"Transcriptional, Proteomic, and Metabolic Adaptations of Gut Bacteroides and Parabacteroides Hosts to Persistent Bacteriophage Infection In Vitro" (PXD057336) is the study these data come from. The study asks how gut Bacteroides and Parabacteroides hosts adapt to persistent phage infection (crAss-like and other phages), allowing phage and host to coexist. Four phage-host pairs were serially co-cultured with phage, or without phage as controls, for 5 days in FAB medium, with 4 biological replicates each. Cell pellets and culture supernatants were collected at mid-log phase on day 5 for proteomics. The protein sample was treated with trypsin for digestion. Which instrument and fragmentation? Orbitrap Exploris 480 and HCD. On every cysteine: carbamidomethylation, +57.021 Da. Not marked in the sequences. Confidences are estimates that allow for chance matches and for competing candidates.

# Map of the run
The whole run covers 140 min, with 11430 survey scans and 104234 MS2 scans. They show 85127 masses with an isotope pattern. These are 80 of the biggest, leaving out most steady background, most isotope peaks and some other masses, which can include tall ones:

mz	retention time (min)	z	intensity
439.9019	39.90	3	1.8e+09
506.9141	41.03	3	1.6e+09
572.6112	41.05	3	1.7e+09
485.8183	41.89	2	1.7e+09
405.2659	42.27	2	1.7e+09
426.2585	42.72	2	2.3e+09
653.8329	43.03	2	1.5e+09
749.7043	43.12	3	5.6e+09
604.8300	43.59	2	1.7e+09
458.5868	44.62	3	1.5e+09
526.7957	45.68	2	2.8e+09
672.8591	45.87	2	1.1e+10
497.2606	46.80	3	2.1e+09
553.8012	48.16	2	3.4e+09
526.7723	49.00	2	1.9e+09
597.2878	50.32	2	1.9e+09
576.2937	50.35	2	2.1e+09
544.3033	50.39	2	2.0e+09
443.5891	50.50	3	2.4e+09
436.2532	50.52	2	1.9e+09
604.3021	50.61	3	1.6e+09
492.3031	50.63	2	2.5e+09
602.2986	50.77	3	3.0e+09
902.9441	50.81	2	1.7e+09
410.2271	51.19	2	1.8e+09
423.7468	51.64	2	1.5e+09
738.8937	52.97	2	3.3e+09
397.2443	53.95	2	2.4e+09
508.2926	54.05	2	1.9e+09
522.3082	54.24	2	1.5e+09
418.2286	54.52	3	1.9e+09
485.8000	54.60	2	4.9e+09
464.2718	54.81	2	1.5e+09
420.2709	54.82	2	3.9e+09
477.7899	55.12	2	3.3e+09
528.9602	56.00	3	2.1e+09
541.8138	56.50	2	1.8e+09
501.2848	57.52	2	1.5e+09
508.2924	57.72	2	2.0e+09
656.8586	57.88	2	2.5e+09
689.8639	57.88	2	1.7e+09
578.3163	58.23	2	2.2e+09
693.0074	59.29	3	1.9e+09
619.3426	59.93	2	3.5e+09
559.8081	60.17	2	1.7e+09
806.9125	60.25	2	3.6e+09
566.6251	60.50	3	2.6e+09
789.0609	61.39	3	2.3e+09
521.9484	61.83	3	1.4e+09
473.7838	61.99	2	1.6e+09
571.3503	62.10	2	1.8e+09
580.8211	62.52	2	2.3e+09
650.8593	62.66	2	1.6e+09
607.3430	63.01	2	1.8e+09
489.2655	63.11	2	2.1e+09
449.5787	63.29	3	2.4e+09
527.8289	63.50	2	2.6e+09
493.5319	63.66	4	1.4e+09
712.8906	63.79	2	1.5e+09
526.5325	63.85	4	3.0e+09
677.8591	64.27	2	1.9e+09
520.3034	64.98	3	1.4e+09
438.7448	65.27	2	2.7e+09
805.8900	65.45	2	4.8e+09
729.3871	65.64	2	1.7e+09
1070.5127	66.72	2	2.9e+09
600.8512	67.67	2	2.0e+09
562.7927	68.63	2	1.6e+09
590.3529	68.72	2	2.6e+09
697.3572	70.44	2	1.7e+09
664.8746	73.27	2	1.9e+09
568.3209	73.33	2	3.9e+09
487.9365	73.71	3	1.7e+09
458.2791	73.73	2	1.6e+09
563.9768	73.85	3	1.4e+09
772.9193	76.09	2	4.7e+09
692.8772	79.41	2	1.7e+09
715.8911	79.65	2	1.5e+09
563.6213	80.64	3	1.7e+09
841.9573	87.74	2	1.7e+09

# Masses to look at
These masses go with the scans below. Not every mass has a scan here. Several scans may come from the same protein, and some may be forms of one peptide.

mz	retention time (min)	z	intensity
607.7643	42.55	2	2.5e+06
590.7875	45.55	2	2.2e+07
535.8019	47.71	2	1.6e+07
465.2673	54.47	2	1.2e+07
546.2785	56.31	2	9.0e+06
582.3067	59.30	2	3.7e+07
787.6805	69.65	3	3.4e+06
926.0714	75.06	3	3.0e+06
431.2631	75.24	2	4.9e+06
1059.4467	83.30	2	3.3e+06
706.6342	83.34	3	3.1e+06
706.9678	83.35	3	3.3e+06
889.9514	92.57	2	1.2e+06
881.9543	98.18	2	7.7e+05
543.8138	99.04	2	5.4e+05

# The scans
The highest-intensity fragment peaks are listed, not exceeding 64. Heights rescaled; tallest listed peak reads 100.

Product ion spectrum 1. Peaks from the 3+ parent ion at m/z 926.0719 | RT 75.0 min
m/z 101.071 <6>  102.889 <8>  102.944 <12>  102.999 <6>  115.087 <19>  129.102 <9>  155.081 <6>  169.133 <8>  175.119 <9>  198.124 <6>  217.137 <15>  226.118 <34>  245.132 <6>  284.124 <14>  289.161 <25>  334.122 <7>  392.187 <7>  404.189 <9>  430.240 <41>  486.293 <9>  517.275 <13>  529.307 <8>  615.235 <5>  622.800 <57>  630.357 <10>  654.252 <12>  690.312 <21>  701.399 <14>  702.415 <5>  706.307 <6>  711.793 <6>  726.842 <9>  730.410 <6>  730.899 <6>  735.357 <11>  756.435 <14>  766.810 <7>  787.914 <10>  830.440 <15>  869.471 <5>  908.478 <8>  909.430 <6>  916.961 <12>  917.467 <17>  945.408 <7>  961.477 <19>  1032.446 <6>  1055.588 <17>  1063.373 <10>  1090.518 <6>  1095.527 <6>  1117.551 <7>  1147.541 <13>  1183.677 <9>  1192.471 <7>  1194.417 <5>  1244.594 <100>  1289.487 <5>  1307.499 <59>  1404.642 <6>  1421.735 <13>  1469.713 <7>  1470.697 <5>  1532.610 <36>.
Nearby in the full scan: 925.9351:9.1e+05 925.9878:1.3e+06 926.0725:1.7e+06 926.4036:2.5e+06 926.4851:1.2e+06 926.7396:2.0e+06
Peak labels: 1244.59 is y11; 1307.50 is b11; 622.80 is y11 2+; 1532.61 is b13; 226.12 is int PQ; 289.16 is y2; 961.48 is y8; 830.44 is y7; 217.14 is a2; 284.12 is int PGE; 701.40 is y6; 1147.54 is y10; 517.28 is y4; 654.25 is b11 2+; 735.36 is y13 2+; 630.36 is y5; 175.12 is y1; 404.19 is y3; 726.84 is y13-NH3 2+; 1192.47 is b10; 766.81 is b13 2+; 1469.71 is y13; 945.41 is b8; 245.13 is b2; 198.12 is int PQ-CO; 155.08 is int PG; 1032.45 is b9; 1090.52 is y9; 101.07 is imm Q; 1289.49 is b11-H2O
Proposed sequence: LMEERDGNSCDPQPGEMEALLDNR
Reliability: 0.99
Likely also present: LYDFEKEGIQVVPSAR (2+, m/z 925.99): 430.24 is y4; 529.31 is y5; 756.44 is y7; 1055.59 is y10; 1183.68 is y11; 1421.74 is b12

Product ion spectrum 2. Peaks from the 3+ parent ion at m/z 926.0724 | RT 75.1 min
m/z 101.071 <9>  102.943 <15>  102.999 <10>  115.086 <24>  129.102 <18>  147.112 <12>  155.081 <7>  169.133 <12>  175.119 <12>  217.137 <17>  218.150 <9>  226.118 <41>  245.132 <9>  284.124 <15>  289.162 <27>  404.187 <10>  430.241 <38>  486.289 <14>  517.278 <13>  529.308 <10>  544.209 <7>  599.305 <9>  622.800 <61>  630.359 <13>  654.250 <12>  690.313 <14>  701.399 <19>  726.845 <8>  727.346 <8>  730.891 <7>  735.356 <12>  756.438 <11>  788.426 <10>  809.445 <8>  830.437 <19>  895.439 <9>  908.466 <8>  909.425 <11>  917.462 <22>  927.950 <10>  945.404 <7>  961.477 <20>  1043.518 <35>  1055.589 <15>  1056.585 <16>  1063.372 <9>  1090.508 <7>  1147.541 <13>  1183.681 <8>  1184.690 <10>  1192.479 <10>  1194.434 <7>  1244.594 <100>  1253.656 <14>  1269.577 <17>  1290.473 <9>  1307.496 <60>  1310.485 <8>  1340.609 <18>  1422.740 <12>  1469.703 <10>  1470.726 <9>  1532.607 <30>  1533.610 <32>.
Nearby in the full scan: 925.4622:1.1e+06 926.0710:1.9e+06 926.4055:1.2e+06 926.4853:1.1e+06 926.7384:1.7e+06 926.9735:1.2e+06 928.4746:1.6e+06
The same precursor as scan 1 and at about the same time. Shared peaks include that scan's y7, y8, y9, y10, y11, y11 2+, y13 and y13 2+.
Peak labels: 1244.59 is y11; 622.80 is y11 2+; 1307.50 is b11; 226.12 is int PQ; 1533.61 is b13 isotope; 1532.61 is b13; 289.16 is y2; 961.48 is y8; 830.44 is y7; 701.40 is y6; 217.14 is a2; 284.12 is int PGE; 1147.54 is y10; 517.28 is y4; 630.36 is y5; 735.36 is y13 2+; 654.25 is b11 2+; 175.12 is y1; 1192.48 is b10; 1469.70 is y13; 404.19 is y3; 245.13 is b2; 101.07 is imm Q; 1290.47 is b11-NH3; 727.35 is y13-NH3 2+ isotope; 726.85 is y13-NH3 2+; 544.21 is int PGEME; 945.40 is b8; 1090.51 is y9; 155.08 is int PG
Proposed sequence: LMEERDGNSCDPQPGEMEALLDNR
Reliability: 0.99
Likely also present: LYDFEKEGIQVVPSAR (2+, m/z 925.99): 430.24 is y4; 529.31 is y5; 756.44 is y7; 1055.59 is y10; 1183.68 is y11

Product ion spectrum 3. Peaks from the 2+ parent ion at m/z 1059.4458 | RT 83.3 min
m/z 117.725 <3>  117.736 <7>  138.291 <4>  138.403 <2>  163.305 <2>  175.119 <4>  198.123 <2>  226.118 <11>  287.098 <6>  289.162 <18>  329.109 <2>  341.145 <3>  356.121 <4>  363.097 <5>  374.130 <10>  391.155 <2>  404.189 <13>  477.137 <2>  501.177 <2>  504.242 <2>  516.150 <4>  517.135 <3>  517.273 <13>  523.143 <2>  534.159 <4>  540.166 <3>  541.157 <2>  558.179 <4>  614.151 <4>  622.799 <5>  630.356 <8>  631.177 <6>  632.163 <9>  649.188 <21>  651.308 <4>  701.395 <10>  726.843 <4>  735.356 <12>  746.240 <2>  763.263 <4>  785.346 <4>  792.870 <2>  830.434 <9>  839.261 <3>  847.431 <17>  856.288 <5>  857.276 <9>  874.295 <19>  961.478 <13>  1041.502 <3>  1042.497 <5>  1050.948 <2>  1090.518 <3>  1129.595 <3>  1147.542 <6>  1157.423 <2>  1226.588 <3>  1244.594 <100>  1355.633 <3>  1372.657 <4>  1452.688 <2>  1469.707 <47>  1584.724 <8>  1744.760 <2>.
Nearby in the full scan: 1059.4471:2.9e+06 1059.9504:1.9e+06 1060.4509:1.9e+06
Compared with scan 1, this peptide measures about 658.32 Da lighter. Shared peaks include that scan's y7, y8, y9, y10, y11, y11 2+, y13 and y13 2+. Moved by the same mass: that scan's b8 to 287.10 (b3 here), b9 to 374.13 (b4 here), b10 to 534.16 (b5 here), b11 to 649.19 (b6 here), b13 to 874.30 (b8 here).
Peak labels: 1244.59 is y11; 1469.71 is y13; 649.19 is b6; 874.30 is b8; 289.16 is y2; 404.19 is y3; 961.48 is y8; 517.27 is y4; 735.36 is y13 2+; 226.12 is int PQ; 701.40 is y6; 374.13 is b4; 857.28 is b8-NH3; 632.16 is b6-NH3; 830.43 is y7; 1584.72 is y14; 630.36 is y5; 631.18 is b6-H2O; 1147.54 is y10; 287.10 is b3; 856.29 is b8-H2O; 363.10 is int SCD; 622.80 is y11 2+; 534.16 is b5; 175.12 is y1; 356.12 is b4-H2O; 726.84 is y13-NH3 2+; 1372.66 is y12; 516.15 is b5-H2O; 1226.59 is y11-H2O; 1090.52 is y9; 1355.63 is y12-NH3; 517.14 is b5-NH3; 341.15 is int DPQ; 477.14 is int NSCD; 1452.69 is y13-NH3; 792.87 is y14 2+; 1744.76 is y15; 501.18 is int CDPQ; 1157.42 is b11; 746.24 is b7; 198.12 is int PQ-CO
Proposed sequence: DGNSCDPQPGEMEALLDNR
Reliability: 0.99

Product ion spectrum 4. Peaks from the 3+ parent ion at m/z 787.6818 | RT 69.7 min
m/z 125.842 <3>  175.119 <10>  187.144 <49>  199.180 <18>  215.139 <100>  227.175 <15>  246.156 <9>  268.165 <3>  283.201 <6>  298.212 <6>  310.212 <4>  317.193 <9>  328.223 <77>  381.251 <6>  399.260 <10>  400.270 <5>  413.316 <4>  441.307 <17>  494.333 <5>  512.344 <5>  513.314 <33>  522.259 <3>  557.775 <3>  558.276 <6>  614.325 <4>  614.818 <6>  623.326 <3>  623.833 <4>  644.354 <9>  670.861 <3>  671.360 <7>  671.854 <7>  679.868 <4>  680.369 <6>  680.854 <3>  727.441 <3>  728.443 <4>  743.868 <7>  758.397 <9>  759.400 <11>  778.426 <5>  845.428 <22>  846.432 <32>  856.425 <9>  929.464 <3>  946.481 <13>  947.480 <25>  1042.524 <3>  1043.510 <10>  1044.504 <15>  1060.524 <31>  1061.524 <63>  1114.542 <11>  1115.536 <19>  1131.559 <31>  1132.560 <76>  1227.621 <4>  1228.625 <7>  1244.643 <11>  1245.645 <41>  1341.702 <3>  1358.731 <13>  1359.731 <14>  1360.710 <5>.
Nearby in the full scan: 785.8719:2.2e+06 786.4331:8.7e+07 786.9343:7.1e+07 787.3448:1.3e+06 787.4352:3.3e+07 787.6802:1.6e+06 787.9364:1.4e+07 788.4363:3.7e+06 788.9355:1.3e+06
Peak labels: 759.40 is y6; 856.43 is y15 2+; 743.87 is y13 2+
Proposed sequence: DGNSCDPQPGEMEALLDNRNK via the M+1 peak
Reliability: 0.45

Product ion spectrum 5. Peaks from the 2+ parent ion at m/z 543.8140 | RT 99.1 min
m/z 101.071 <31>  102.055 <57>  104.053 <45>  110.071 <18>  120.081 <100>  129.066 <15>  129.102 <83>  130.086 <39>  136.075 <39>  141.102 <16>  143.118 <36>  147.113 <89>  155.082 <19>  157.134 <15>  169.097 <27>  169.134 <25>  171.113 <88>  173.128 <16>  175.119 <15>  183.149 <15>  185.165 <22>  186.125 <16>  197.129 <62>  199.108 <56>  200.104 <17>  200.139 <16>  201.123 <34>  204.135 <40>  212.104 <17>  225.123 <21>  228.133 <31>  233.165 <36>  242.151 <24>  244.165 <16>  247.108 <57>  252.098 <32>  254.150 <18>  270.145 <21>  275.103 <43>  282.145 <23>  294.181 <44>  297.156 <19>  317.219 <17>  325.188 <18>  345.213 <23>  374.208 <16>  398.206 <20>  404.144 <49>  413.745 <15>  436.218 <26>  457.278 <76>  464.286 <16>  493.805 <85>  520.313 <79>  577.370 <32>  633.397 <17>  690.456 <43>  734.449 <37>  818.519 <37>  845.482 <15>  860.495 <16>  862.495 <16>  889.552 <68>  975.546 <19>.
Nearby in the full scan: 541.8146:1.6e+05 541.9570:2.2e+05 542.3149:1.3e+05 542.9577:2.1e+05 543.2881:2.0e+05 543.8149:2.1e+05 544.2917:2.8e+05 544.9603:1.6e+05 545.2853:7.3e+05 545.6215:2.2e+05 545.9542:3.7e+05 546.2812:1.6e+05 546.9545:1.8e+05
Peak labels: 147.11 is y1; 129.10 is y1-H2O; 520.31 is y4; 197.13 is a2; 136.08 is imm Y; 130.09 is y1-NH3; 734.45 is y6; 436.22 is b5-H2O; 242.15 is int IGA; 282.15 is b3; 225.12 is b2; 254.15 is a3; 633.40 is y5; 374.21 is int LPY; 845.48 is y8-NH3
Proposed sequence: Q(-nh3)IGATLPYLK
Reliability: 0.45

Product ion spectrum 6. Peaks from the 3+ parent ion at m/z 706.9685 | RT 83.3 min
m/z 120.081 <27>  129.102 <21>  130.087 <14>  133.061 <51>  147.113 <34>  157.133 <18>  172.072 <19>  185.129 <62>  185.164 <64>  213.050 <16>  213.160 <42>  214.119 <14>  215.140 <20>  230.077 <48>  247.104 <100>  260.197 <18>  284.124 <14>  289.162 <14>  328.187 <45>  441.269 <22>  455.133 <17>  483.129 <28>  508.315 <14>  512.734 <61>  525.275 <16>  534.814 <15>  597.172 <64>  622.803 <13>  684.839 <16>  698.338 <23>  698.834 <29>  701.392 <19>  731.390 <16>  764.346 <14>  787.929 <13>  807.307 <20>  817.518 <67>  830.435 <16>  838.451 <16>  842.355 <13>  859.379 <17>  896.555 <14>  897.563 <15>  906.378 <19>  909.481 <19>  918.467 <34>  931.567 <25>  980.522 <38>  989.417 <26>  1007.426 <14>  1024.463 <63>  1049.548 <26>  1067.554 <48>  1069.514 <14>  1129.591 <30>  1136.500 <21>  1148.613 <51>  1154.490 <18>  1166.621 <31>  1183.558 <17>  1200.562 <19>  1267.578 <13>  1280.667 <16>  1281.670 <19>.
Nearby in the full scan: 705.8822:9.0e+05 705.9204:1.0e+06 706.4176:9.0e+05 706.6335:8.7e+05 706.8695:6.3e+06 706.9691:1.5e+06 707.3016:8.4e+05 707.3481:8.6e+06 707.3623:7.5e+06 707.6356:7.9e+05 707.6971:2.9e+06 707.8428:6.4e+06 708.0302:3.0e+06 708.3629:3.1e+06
Peak labels: 701.39 is y6; 830.44 is y7; 289.16 is y2; 622.80 is y11 2+
Proposed sequence: DGNSCDPQPGEMEALLDNR via the M+1 peak
Reliability: 0.60

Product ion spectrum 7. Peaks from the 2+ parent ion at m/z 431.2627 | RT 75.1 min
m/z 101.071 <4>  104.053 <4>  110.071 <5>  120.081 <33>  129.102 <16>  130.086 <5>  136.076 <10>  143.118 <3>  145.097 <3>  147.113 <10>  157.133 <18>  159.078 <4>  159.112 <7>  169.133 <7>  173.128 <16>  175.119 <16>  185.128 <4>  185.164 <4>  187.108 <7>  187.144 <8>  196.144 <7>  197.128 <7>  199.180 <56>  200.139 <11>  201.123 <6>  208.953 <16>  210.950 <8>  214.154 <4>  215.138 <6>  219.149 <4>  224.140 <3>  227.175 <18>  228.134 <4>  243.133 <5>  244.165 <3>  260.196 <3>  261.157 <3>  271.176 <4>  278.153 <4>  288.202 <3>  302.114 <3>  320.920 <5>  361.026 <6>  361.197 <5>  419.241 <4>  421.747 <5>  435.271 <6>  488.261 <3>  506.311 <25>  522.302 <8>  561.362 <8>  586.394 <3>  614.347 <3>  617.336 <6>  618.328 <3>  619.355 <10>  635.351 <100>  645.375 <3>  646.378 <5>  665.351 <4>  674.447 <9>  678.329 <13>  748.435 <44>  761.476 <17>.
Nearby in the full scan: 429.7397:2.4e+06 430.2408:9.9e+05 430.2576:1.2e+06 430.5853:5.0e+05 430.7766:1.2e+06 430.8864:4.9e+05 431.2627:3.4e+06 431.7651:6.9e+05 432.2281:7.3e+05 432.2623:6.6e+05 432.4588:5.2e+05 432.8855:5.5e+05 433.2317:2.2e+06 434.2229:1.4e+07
Peak labels: 635.35 is y5; 199.18 is a2; 748.44 is y6; 120.08 is imm F; 506.31 is y4; 227.18 is b2; 175.12 is y1; 435.27 is y3; 617.34 is y5-H2O; 215.14 is int LE-CO; 243.13 is int LE; 271.18 is y2-NH3; 288.20 is y2; 618.33 is y5-NH3
Proposed sequence: ILEAFLR
Reliability: 0.99

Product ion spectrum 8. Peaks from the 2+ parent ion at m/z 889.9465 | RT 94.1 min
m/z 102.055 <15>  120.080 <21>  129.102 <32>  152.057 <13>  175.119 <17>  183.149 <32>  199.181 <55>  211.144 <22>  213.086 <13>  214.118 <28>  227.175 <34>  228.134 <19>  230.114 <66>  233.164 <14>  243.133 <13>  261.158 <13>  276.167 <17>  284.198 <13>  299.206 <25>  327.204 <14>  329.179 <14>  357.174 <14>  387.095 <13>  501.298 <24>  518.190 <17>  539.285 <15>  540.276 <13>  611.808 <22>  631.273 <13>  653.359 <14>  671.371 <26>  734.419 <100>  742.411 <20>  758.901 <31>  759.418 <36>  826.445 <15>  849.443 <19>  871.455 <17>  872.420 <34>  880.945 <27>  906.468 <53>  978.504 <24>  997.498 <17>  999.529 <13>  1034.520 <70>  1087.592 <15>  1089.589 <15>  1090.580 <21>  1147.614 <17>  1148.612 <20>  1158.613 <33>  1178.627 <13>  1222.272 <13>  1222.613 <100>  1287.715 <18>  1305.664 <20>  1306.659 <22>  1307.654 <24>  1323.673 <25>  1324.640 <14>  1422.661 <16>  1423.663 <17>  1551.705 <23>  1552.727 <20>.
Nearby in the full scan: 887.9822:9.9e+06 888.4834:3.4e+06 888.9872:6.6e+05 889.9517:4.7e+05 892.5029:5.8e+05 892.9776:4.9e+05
Peak labels: 734.42 is y6; 1034.52 is y9; 199.18 is a2; 906.47 is y8; 872.42 is b7; 227.18 is b2; 880.95 is precursor-NH3 2+; 1307.65 is y11; 1551.71 is y13; 120.08 is imm F; 1148.61 is y10 isotope; 849.44 is y7; 175.12 is y1; 1147.61 is y10; 518.19 is int IEDC; 276.17 is y2; 1423.66 is y12 isotope; 1422.66 is y12; 102.06 is imm E; 631.27 is b5
Proposed sequence: LIEDCIQGDPTLFTR via the M+1 peak
Reliability: 0.90

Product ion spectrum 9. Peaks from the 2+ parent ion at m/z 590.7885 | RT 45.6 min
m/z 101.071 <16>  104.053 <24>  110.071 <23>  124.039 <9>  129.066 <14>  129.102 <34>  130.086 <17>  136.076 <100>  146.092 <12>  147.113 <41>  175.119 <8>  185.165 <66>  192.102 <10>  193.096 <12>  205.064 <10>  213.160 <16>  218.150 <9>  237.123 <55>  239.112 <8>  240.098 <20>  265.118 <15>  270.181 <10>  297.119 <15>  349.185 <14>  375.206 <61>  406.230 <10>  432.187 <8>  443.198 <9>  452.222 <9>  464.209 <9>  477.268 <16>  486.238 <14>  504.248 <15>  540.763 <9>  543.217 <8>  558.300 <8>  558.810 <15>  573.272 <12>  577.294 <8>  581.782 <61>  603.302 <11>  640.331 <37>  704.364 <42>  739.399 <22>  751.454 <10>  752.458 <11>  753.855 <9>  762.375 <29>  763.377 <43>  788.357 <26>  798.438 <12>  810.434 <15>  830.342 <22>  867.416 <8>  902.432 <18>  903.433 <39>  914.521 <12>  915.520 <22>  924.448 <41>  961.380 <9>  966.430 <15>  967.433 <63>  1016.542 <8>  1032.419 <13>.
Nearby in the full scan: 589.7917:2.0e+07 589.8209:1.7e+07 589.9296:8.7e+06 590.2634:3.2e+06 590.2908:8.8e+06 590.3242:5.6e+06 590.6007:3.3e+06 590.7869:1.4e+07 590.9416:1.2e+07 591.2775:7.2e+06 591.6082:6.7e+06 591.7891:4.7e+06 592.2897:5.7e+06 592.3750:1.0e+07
Peak labels: 136.08 is imm Y; 375.21 is y3; 581.78 is precursor-H2O 2+; 704.36 is y6; 147.11 is y1; 924.45 is y8; 129.10 is y1-H2O; 788.36 is b7-H2O; 104.05 is imm M; 240.10 is b2-NH3; 130.09 is y1-NH3; 101.07 is a1; 297.12 is b3-NH3; 504.25 is y4; 486.24 is y4-H2O; 239.11 is b2-H2O
Proposed sequence: QQGYTVEPMK
Reliability: 0.99
Likely also present: TYGGHGEQMAVYASTAK (3+, m/z 590.94): 218.15 is y2; 265.12 is b2; 406.23 is y4; 477.27 is y5; 640.33 is y6; 739.40 is y7; 810.43 is y8; 830.34 is b8; 961.38 is b9; 1032.42 is b10

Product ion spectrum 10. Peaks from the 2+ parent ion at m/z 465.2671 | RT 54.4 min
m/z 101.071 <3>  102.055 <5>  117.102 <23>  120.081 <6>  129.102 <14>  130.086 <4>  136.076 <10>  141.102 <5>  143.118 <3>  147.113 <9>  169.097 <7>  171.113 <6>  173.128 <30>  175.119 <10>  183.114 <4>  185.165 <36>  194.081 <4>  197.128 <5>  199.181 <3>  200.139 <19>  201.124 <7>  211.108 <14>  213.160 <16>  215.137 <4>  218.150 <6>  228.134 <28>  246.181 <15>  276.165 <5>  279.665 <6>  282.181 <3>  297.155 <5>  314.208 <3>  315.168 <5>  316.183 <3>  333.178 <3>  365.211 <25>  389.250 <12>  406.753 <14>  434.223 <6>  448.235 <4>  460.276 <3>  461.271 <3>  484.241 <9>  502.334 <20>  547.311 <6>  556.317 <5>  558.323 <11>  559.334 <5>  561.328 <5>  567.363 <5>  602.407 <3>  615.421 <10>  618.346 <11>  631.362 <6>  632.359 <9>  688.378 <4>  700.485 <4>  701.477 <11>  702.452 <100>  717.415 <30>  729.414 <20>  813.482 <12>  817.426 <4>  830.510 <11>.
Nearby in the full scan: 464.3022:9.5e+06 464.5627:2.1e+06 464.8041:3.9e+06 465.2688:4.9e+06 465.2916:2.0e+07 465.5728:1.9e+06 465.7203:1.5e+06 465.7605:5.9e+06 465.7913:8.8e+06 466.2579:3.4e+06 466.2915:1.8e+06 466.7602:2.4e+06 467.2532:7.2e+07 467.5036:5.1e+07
Peak labels: 173.13 is a2; 365.21 is y7 2+; 729.41 is y7; 246.18 is y2; 129.10 is y1-H2O; 632.36 is y6; 147.11 is y1; 201.12 is b2; 561.33 is y5; 183.11 is b2-H2O; 130.09 is y1-NH3; 448.24 is y4
Proposed sequence: SLPAISDVK
Reliability: 0.90
Likely also present: VIVAITDAK (2+, m/z 465.29): 213.16 is b2; 218.15 is y2; 333.18 is y3; 434.22 is y4; 547.31 is y5; 618.35 is y6; 717.42 is y7

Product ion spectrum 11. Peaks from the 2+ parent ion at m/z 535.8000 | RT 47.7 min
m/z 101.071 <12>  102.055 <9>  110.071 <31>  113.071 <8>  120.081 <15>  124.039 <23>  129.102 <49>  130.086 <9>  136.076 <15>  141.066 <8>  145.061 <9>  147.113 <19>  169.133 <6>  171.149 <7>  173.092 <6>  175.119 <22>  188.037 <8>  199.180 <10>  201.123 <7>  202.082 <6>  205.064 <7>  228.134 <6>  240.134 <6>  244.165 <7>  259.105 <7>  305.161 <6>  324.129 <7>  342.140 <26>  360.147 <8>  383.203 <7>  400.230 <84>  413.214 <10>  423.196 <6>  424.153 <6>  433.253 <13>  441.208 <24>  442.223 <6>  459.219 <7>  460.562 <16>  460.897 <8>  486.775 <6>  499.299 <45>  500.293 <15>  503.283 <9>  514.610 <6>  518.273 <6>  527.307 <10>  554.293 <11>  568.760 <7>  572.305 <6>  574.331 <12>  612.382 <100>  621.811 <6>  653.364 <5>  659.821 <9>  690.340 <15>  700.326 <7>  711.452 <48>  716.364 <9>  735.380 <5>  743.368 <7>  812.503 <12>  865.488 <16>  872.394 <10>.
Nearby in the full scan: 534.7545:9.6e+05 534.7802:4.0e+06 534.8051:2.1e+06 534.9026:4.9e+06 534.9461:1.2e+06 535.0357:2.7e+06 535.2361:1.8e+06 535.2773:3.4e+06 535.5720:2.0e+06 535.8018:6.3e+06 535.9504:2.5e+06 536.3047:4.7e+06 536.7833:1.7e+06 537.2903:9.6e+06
Peak labels: 612.38 is y6; 400.23 is y4; 711.45 is y7; 499.30 is y5; 342.14 is b5-H2O; 441.21 is b6-H2O; 175.12 is y1; 812.50 is y8; 554.29 is b7-H2O; 145.06 is b2; 360.15 is b5; 383.20 is y4-NH3; 201.12 is int TV; 459.22 is b6; 259.11 is b4; 572.31 is b7; 202.08 is b3; 653.36 is b8-H2O
Proposed sequence: SGGGTVLVPAGR
Reliability: 0.99

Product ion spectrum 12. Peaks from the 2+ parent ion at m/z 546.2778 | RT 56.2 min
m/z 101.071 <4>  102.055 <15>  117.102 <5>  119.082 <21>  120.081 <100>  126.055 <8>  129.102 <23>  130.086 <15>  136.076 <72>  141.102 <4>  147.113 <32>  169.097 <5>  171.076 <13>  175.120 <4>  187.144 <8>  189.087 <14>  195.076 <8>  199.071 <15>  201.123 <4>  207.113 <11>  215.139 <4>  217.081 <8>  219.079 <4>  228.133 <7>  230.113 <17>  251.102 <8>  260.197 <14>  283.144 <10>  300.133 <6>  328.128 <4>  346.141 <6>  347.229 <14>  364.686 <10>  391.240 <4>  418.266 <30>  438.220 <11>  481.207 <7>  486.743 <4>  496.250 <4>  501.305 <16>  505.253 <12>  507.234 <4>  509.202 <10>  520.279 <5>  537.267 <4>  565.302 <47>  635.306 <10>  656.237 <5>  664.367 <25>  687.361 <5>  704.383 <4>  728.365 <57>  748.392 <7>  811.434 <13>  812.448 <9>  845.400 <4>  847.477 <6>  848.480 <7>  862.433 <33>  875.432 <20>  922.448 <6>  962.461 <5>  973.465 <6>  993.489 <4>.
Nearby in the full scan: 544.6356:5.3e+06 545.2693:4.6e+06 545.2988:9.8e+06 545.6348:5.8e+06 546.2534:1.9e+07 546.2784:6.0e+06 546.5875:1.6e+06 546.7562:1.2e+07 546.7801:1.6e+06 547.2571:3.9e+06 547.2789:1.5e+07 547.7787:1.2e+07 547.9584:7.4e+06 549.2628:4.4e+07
Peak labels: 862.43 is y7; 147.11 is y1; 129.10 is y1-H2O; 230.11 is b2; 130.09 is y1-NH3; 102.06 is imm E; 260.20 is y2; 635.31 is y5; 748.39 is y6; 973.47 is y8-NH3; 520.28 is y4; 537.27 is precursor-H2O 2+; 391.24 is y3; 486.74 is y8-H2O 2+; 845.40 is y7-NH3; 101.07 is imm Q
Proposed sequence: TQNLDEMLK
Reliability: 0.90
Likely also present: ESFYM(ox)ASLK (2+, m/z 546.25): 217.08 is b2; 347.23 is y3; 418.27 is y4; 565.30 is y5; 728.37 is y6; 875.43 is y7; 962.46 is y8

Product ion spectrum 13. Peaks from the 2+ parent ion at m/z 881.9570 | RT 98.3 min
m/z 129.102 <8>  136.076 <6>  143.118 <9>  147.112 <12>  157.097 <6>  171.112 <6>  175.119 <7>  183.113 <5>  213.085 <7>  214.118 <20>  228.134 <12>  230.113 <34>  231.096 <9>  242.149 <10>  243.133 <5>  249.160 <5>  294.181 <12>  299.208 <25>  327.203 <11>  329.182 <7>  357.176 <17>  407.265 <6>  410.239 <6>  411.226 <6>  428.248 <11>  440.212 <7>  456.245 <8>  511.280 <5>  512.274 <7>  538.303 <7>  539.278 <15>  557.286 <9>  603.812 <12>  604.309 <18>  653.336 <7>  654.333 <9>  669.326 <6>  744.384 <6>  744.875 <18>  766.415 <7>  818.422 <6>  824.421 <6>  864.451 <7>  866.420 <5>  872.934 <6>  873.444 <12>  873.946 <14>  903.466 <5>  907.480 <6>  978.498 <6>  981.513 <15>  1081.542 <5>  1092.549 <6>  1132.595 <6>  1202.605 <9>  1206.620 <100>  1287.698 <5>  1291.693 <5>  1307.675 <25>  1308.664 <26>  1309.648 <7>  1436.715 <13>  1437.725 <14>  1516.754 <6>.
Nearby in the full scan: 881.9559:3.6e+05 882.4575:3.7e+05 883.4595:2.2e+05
Peak labels: 1206.62 is y10; 299.21 is a4; 1307.68 is y11; 214.12 is b3; 357.18 is int QLD; 981.51 is y8; 539.28 is b6-H2O; 1437.73 is y12 isotope; 873.95 is precursor-NH3 2+ isotope; 1436.72 is y12; 147.11 is y1; 603.81 is y10 2+; 228.13 is int GGL; 873.44 is precursor-NH3 2+; 294.18 is y2; 428.25 is a5; 327.20 is b4; 242.15 is int QL; 557.29 is b6; 231.10 is int ET; 143.12 is int GL-CO; 129.10 is a2; 456.25 is b5; 213.09 is int ET-H2O; 653.34 is y5; 329.18 is int SQL; 766.42 is y6; 538.30 is y4; 171.11 is int GL; 407.27 is y3; 157.10 is b2; 243.13 is int LE
Proposed sequence: VGGLETPQSQLDMLFK
Reliability: 0.99

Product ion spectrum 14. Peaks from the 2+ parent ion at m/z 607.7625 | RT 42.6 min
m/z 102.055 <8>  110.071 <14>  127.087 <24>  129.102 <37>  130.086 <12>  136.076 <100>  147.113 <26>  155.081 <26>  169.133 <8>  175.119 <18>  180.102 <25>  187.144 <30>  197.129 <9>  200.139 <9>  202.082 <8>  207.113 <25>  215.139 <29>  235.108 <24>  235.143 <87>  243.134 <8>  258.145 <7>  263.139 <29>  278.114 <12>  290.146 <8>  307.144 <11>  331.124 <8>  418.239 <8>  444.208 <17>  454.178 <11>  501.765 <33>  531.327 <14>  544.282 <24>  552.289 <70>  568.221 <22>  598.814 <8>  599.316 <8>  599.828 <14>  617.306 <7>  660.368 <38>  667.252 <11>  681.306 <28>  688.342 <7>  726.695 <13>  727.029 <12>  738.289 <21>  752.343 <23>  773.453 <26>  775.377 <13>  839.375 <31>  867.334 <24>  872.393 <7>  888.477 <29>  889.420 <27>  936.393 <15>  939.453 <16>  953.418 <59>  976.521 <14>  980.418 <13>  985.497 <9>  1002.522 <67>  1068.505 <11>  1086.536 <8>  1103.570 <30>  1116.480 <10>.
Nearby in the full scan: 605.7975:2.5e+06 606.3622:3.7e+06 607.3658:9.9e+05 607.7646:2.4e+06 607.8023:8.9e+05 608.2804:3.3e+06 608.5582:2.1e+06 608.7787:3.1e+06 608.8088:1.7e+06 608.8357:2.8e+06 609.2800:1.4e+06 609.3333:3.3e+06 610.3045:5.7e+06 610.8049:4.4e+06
Peak labels: 136.08 is imm Y; 129.10 is y1-H2O; 147.11 is y1; 207.11 is a2; 867.33 is y7; 235.11 is b2; 738.29 is y6; 980.42 is y8; 130.09 is y1-NH3; 307.14 is y2; 667.25 is y5; 102.06 is imm E
Proposed sequence: AYIEAAECCK
Reliability: 0.99
Likely also present: VYNSALNM(ox)CK (2+, m/z 608.28): 263.14 is b2; 454.18 is y3; 568.22 is y4; 681.31 is y5; 752.34 is y6; 839.38 is y7; 953.42 is y8; 1116.48 is y9

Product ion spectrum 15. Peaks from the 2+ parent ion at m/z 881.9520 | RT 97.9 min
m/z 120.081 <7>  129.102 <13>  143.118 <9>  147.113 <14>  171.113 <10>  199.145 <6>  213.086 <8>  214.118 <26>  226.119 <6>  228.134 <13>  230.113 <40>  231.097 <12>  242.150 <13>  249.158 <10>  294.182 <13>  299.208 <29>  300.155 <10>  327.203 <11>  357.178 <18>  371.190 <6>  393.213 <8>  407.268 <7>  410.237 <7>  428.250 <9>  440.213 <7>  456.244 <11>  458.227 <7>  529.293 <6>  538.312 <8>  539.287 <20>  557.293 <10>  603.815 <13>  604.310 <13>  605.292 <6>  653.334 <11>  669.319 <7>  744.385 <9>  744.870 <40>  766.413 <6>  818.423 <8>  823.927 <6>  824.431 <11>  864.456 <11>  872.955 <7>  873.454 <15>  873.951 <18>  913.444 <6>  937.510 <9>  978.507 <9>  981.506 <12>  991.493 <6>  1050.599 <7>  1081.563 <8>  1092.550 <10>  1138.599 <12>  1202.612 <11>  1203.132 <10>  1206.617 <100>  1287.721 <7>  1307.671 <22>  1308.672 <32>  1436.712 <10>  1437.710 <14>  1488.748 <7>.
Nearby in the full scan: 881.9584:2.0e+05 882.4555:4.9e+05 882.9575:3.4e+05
Same precursor as scan 13 and at about the same time. The peaks in common include that scan's y4, y5, y6, y8, y10, y10 2+, y11 and y12.
Peak labels: 1206.62 is y10; 1308.67 is y11 isotope; 299.21 is a4; 214.12 is b3; 1307.67 is y11; 539.29 is b6-H2O; 873.95 is precursor-NH3 2+ isotope; 357.18 is int QLD; 873.45 is precursor-NH3 2+; 147.11 is y1; 1437.71 is y12 isotope; 228.13 is int GGL; 294.18 is y2; 242.15 is int QL; 603.82 is y10 2+; 129.10 is a2; 231.10 is int ET; 981.51 is y8; 653.33 is y5; 327.20 is b4; 456.24 is b5; 171.11 is int GL; 1436.71 is y12; 300.16 is int GLE; 557.29 is b6; 428.25 is a5; 143.12 is int GL-CO; 213.09 is int ET-H2O; 538.31 is y4; 407.27 is y3; 669.32 is int PQSQLD; 120.08 is imm F; 872.96 is precursor-H2O 2+; 226.12 is int PQ; 766.41 is y6
Proposed sequence: VGGLETPQSQLDMLFK
Reliability: 0.99

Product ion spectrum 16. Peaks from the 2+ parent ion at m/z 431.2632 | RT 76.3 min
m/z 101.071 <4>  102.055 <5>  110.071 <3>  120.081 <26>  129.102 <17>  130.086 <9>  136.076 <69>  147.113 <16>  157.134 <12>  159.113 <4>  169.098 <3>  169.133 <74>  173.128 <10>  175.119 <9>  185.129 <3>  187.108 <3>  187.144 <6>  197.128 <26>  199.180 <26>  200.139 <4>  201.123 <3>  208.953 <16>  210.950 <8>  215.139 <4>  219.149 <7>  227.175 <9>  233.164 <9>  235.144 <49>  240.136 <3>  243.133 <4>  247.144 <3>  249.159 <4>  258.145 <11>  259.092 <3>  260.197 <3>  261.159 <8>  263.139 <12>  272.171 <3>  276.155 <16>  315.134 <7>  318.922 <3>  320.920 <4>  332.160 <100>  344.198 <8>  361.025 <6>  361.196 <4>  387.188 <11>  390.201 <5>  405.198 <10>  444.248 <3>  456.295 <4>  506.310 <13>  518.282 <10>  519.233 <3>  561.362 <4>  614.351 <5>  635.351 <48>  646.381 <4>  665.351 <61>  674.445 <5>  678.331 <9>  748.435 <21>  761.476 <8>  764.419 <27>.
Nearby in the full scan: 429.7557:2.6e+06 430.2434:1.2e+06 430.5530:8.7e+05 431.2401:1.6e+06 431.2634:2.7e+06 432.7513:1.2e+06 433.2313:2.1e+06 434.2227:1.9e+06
Same precursor as scan 7. Recurring here: that scan's b2, y1, y4, y5 and y6.
Peak labels: 635.35 is y5; 120.08 is imm F; 199.18 is a2; 748.44 is y6; 506.31 is y4; 227.18 is b2; 175.12 is y1; 102.06 is imm E
Proposed sequence: ILEAFLR
Reliability: 0.75
Other candidates: TLKIEEK via the M+1 peak, 0.10
Another sequence also explains some of the peaks.

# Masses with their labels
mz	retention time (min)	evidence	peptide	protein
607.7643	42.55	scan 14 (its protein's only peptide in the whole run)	AYIEAAECCK	Tetratricopeptide repeat protein (A0A139KY55) (rests on one peptide)
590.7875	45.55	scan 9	QQGYTVEPMK	TraB/GumN family protein (A0AAQ0LMC9)
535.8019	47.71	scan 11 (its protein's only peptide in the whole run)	SGGGTVLVPAGR	Polygalacturonase (A0A6N2TQB6) (rests on one peptide)
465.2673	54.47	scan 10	SLPAISDVK	Rhamnulose-1-phosphate aldolase (A0A414LD51)
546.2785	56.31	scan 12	TQNLDEMLK	TraB/GumN family protein (A0AAQ0LMC9)
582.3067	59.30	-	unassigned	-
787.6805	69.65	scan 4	DGNSCDPQPGEMEALLDNRNK via the M+1 peak (only a guess)	TraB/GumN family protein (A0AAQ0LMC9), if the peptide is right
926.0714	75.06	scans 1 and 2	LMEERDGNSCDPQPGEMEALLDNR	TraB/GumN family protein (A0AAQ0LMC9)
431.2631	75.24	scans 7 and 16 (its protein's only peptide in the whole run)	ILEAFLR	Uncharacterized protein (A0A415NG06) (rests on one peptide)
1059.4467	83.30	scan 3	DGNSCDPQPGEMEALLDNR	TraB/GumN family protein (A0AAQ0LMC9)
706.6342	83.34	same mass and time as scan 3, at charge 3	DGNSCDPQPGEMEALLDNR	TraB/GumN family protein (A0AAQ0LMC9)
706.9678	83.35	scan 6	DGNSCDPQPGEMEALLDNR via the M+1 peak (uncertain)	TraB/GumN family protein (A0AAQ0LMC9), if the peptide is right
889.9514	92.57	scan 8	LIEDCIQGDPTLFTR via the M+1 peak	zwf
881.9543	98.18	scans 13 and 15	VGGLETPQSQLDMLFK	TraB/GumN family protein (A0AAQ0LMC9)
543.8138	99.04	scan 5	Q(-nh3)IGATLPYLK (only a guess)	Rhamnulose-1-phosphate aldolase (A0A414LD51), if the peptide is right

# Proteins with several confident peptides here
- Scans 1, 2, 3, 9, 12, 13 and 15: 5 peptides of TraB/GumN family protein (DWX27_12695, A0AAQ0LMC9, Bacteroides intestinalis). These scans cover residues 166-181, 215-247 and 285-294 of its 294 residues. Scans 4 and 6 may belong here too.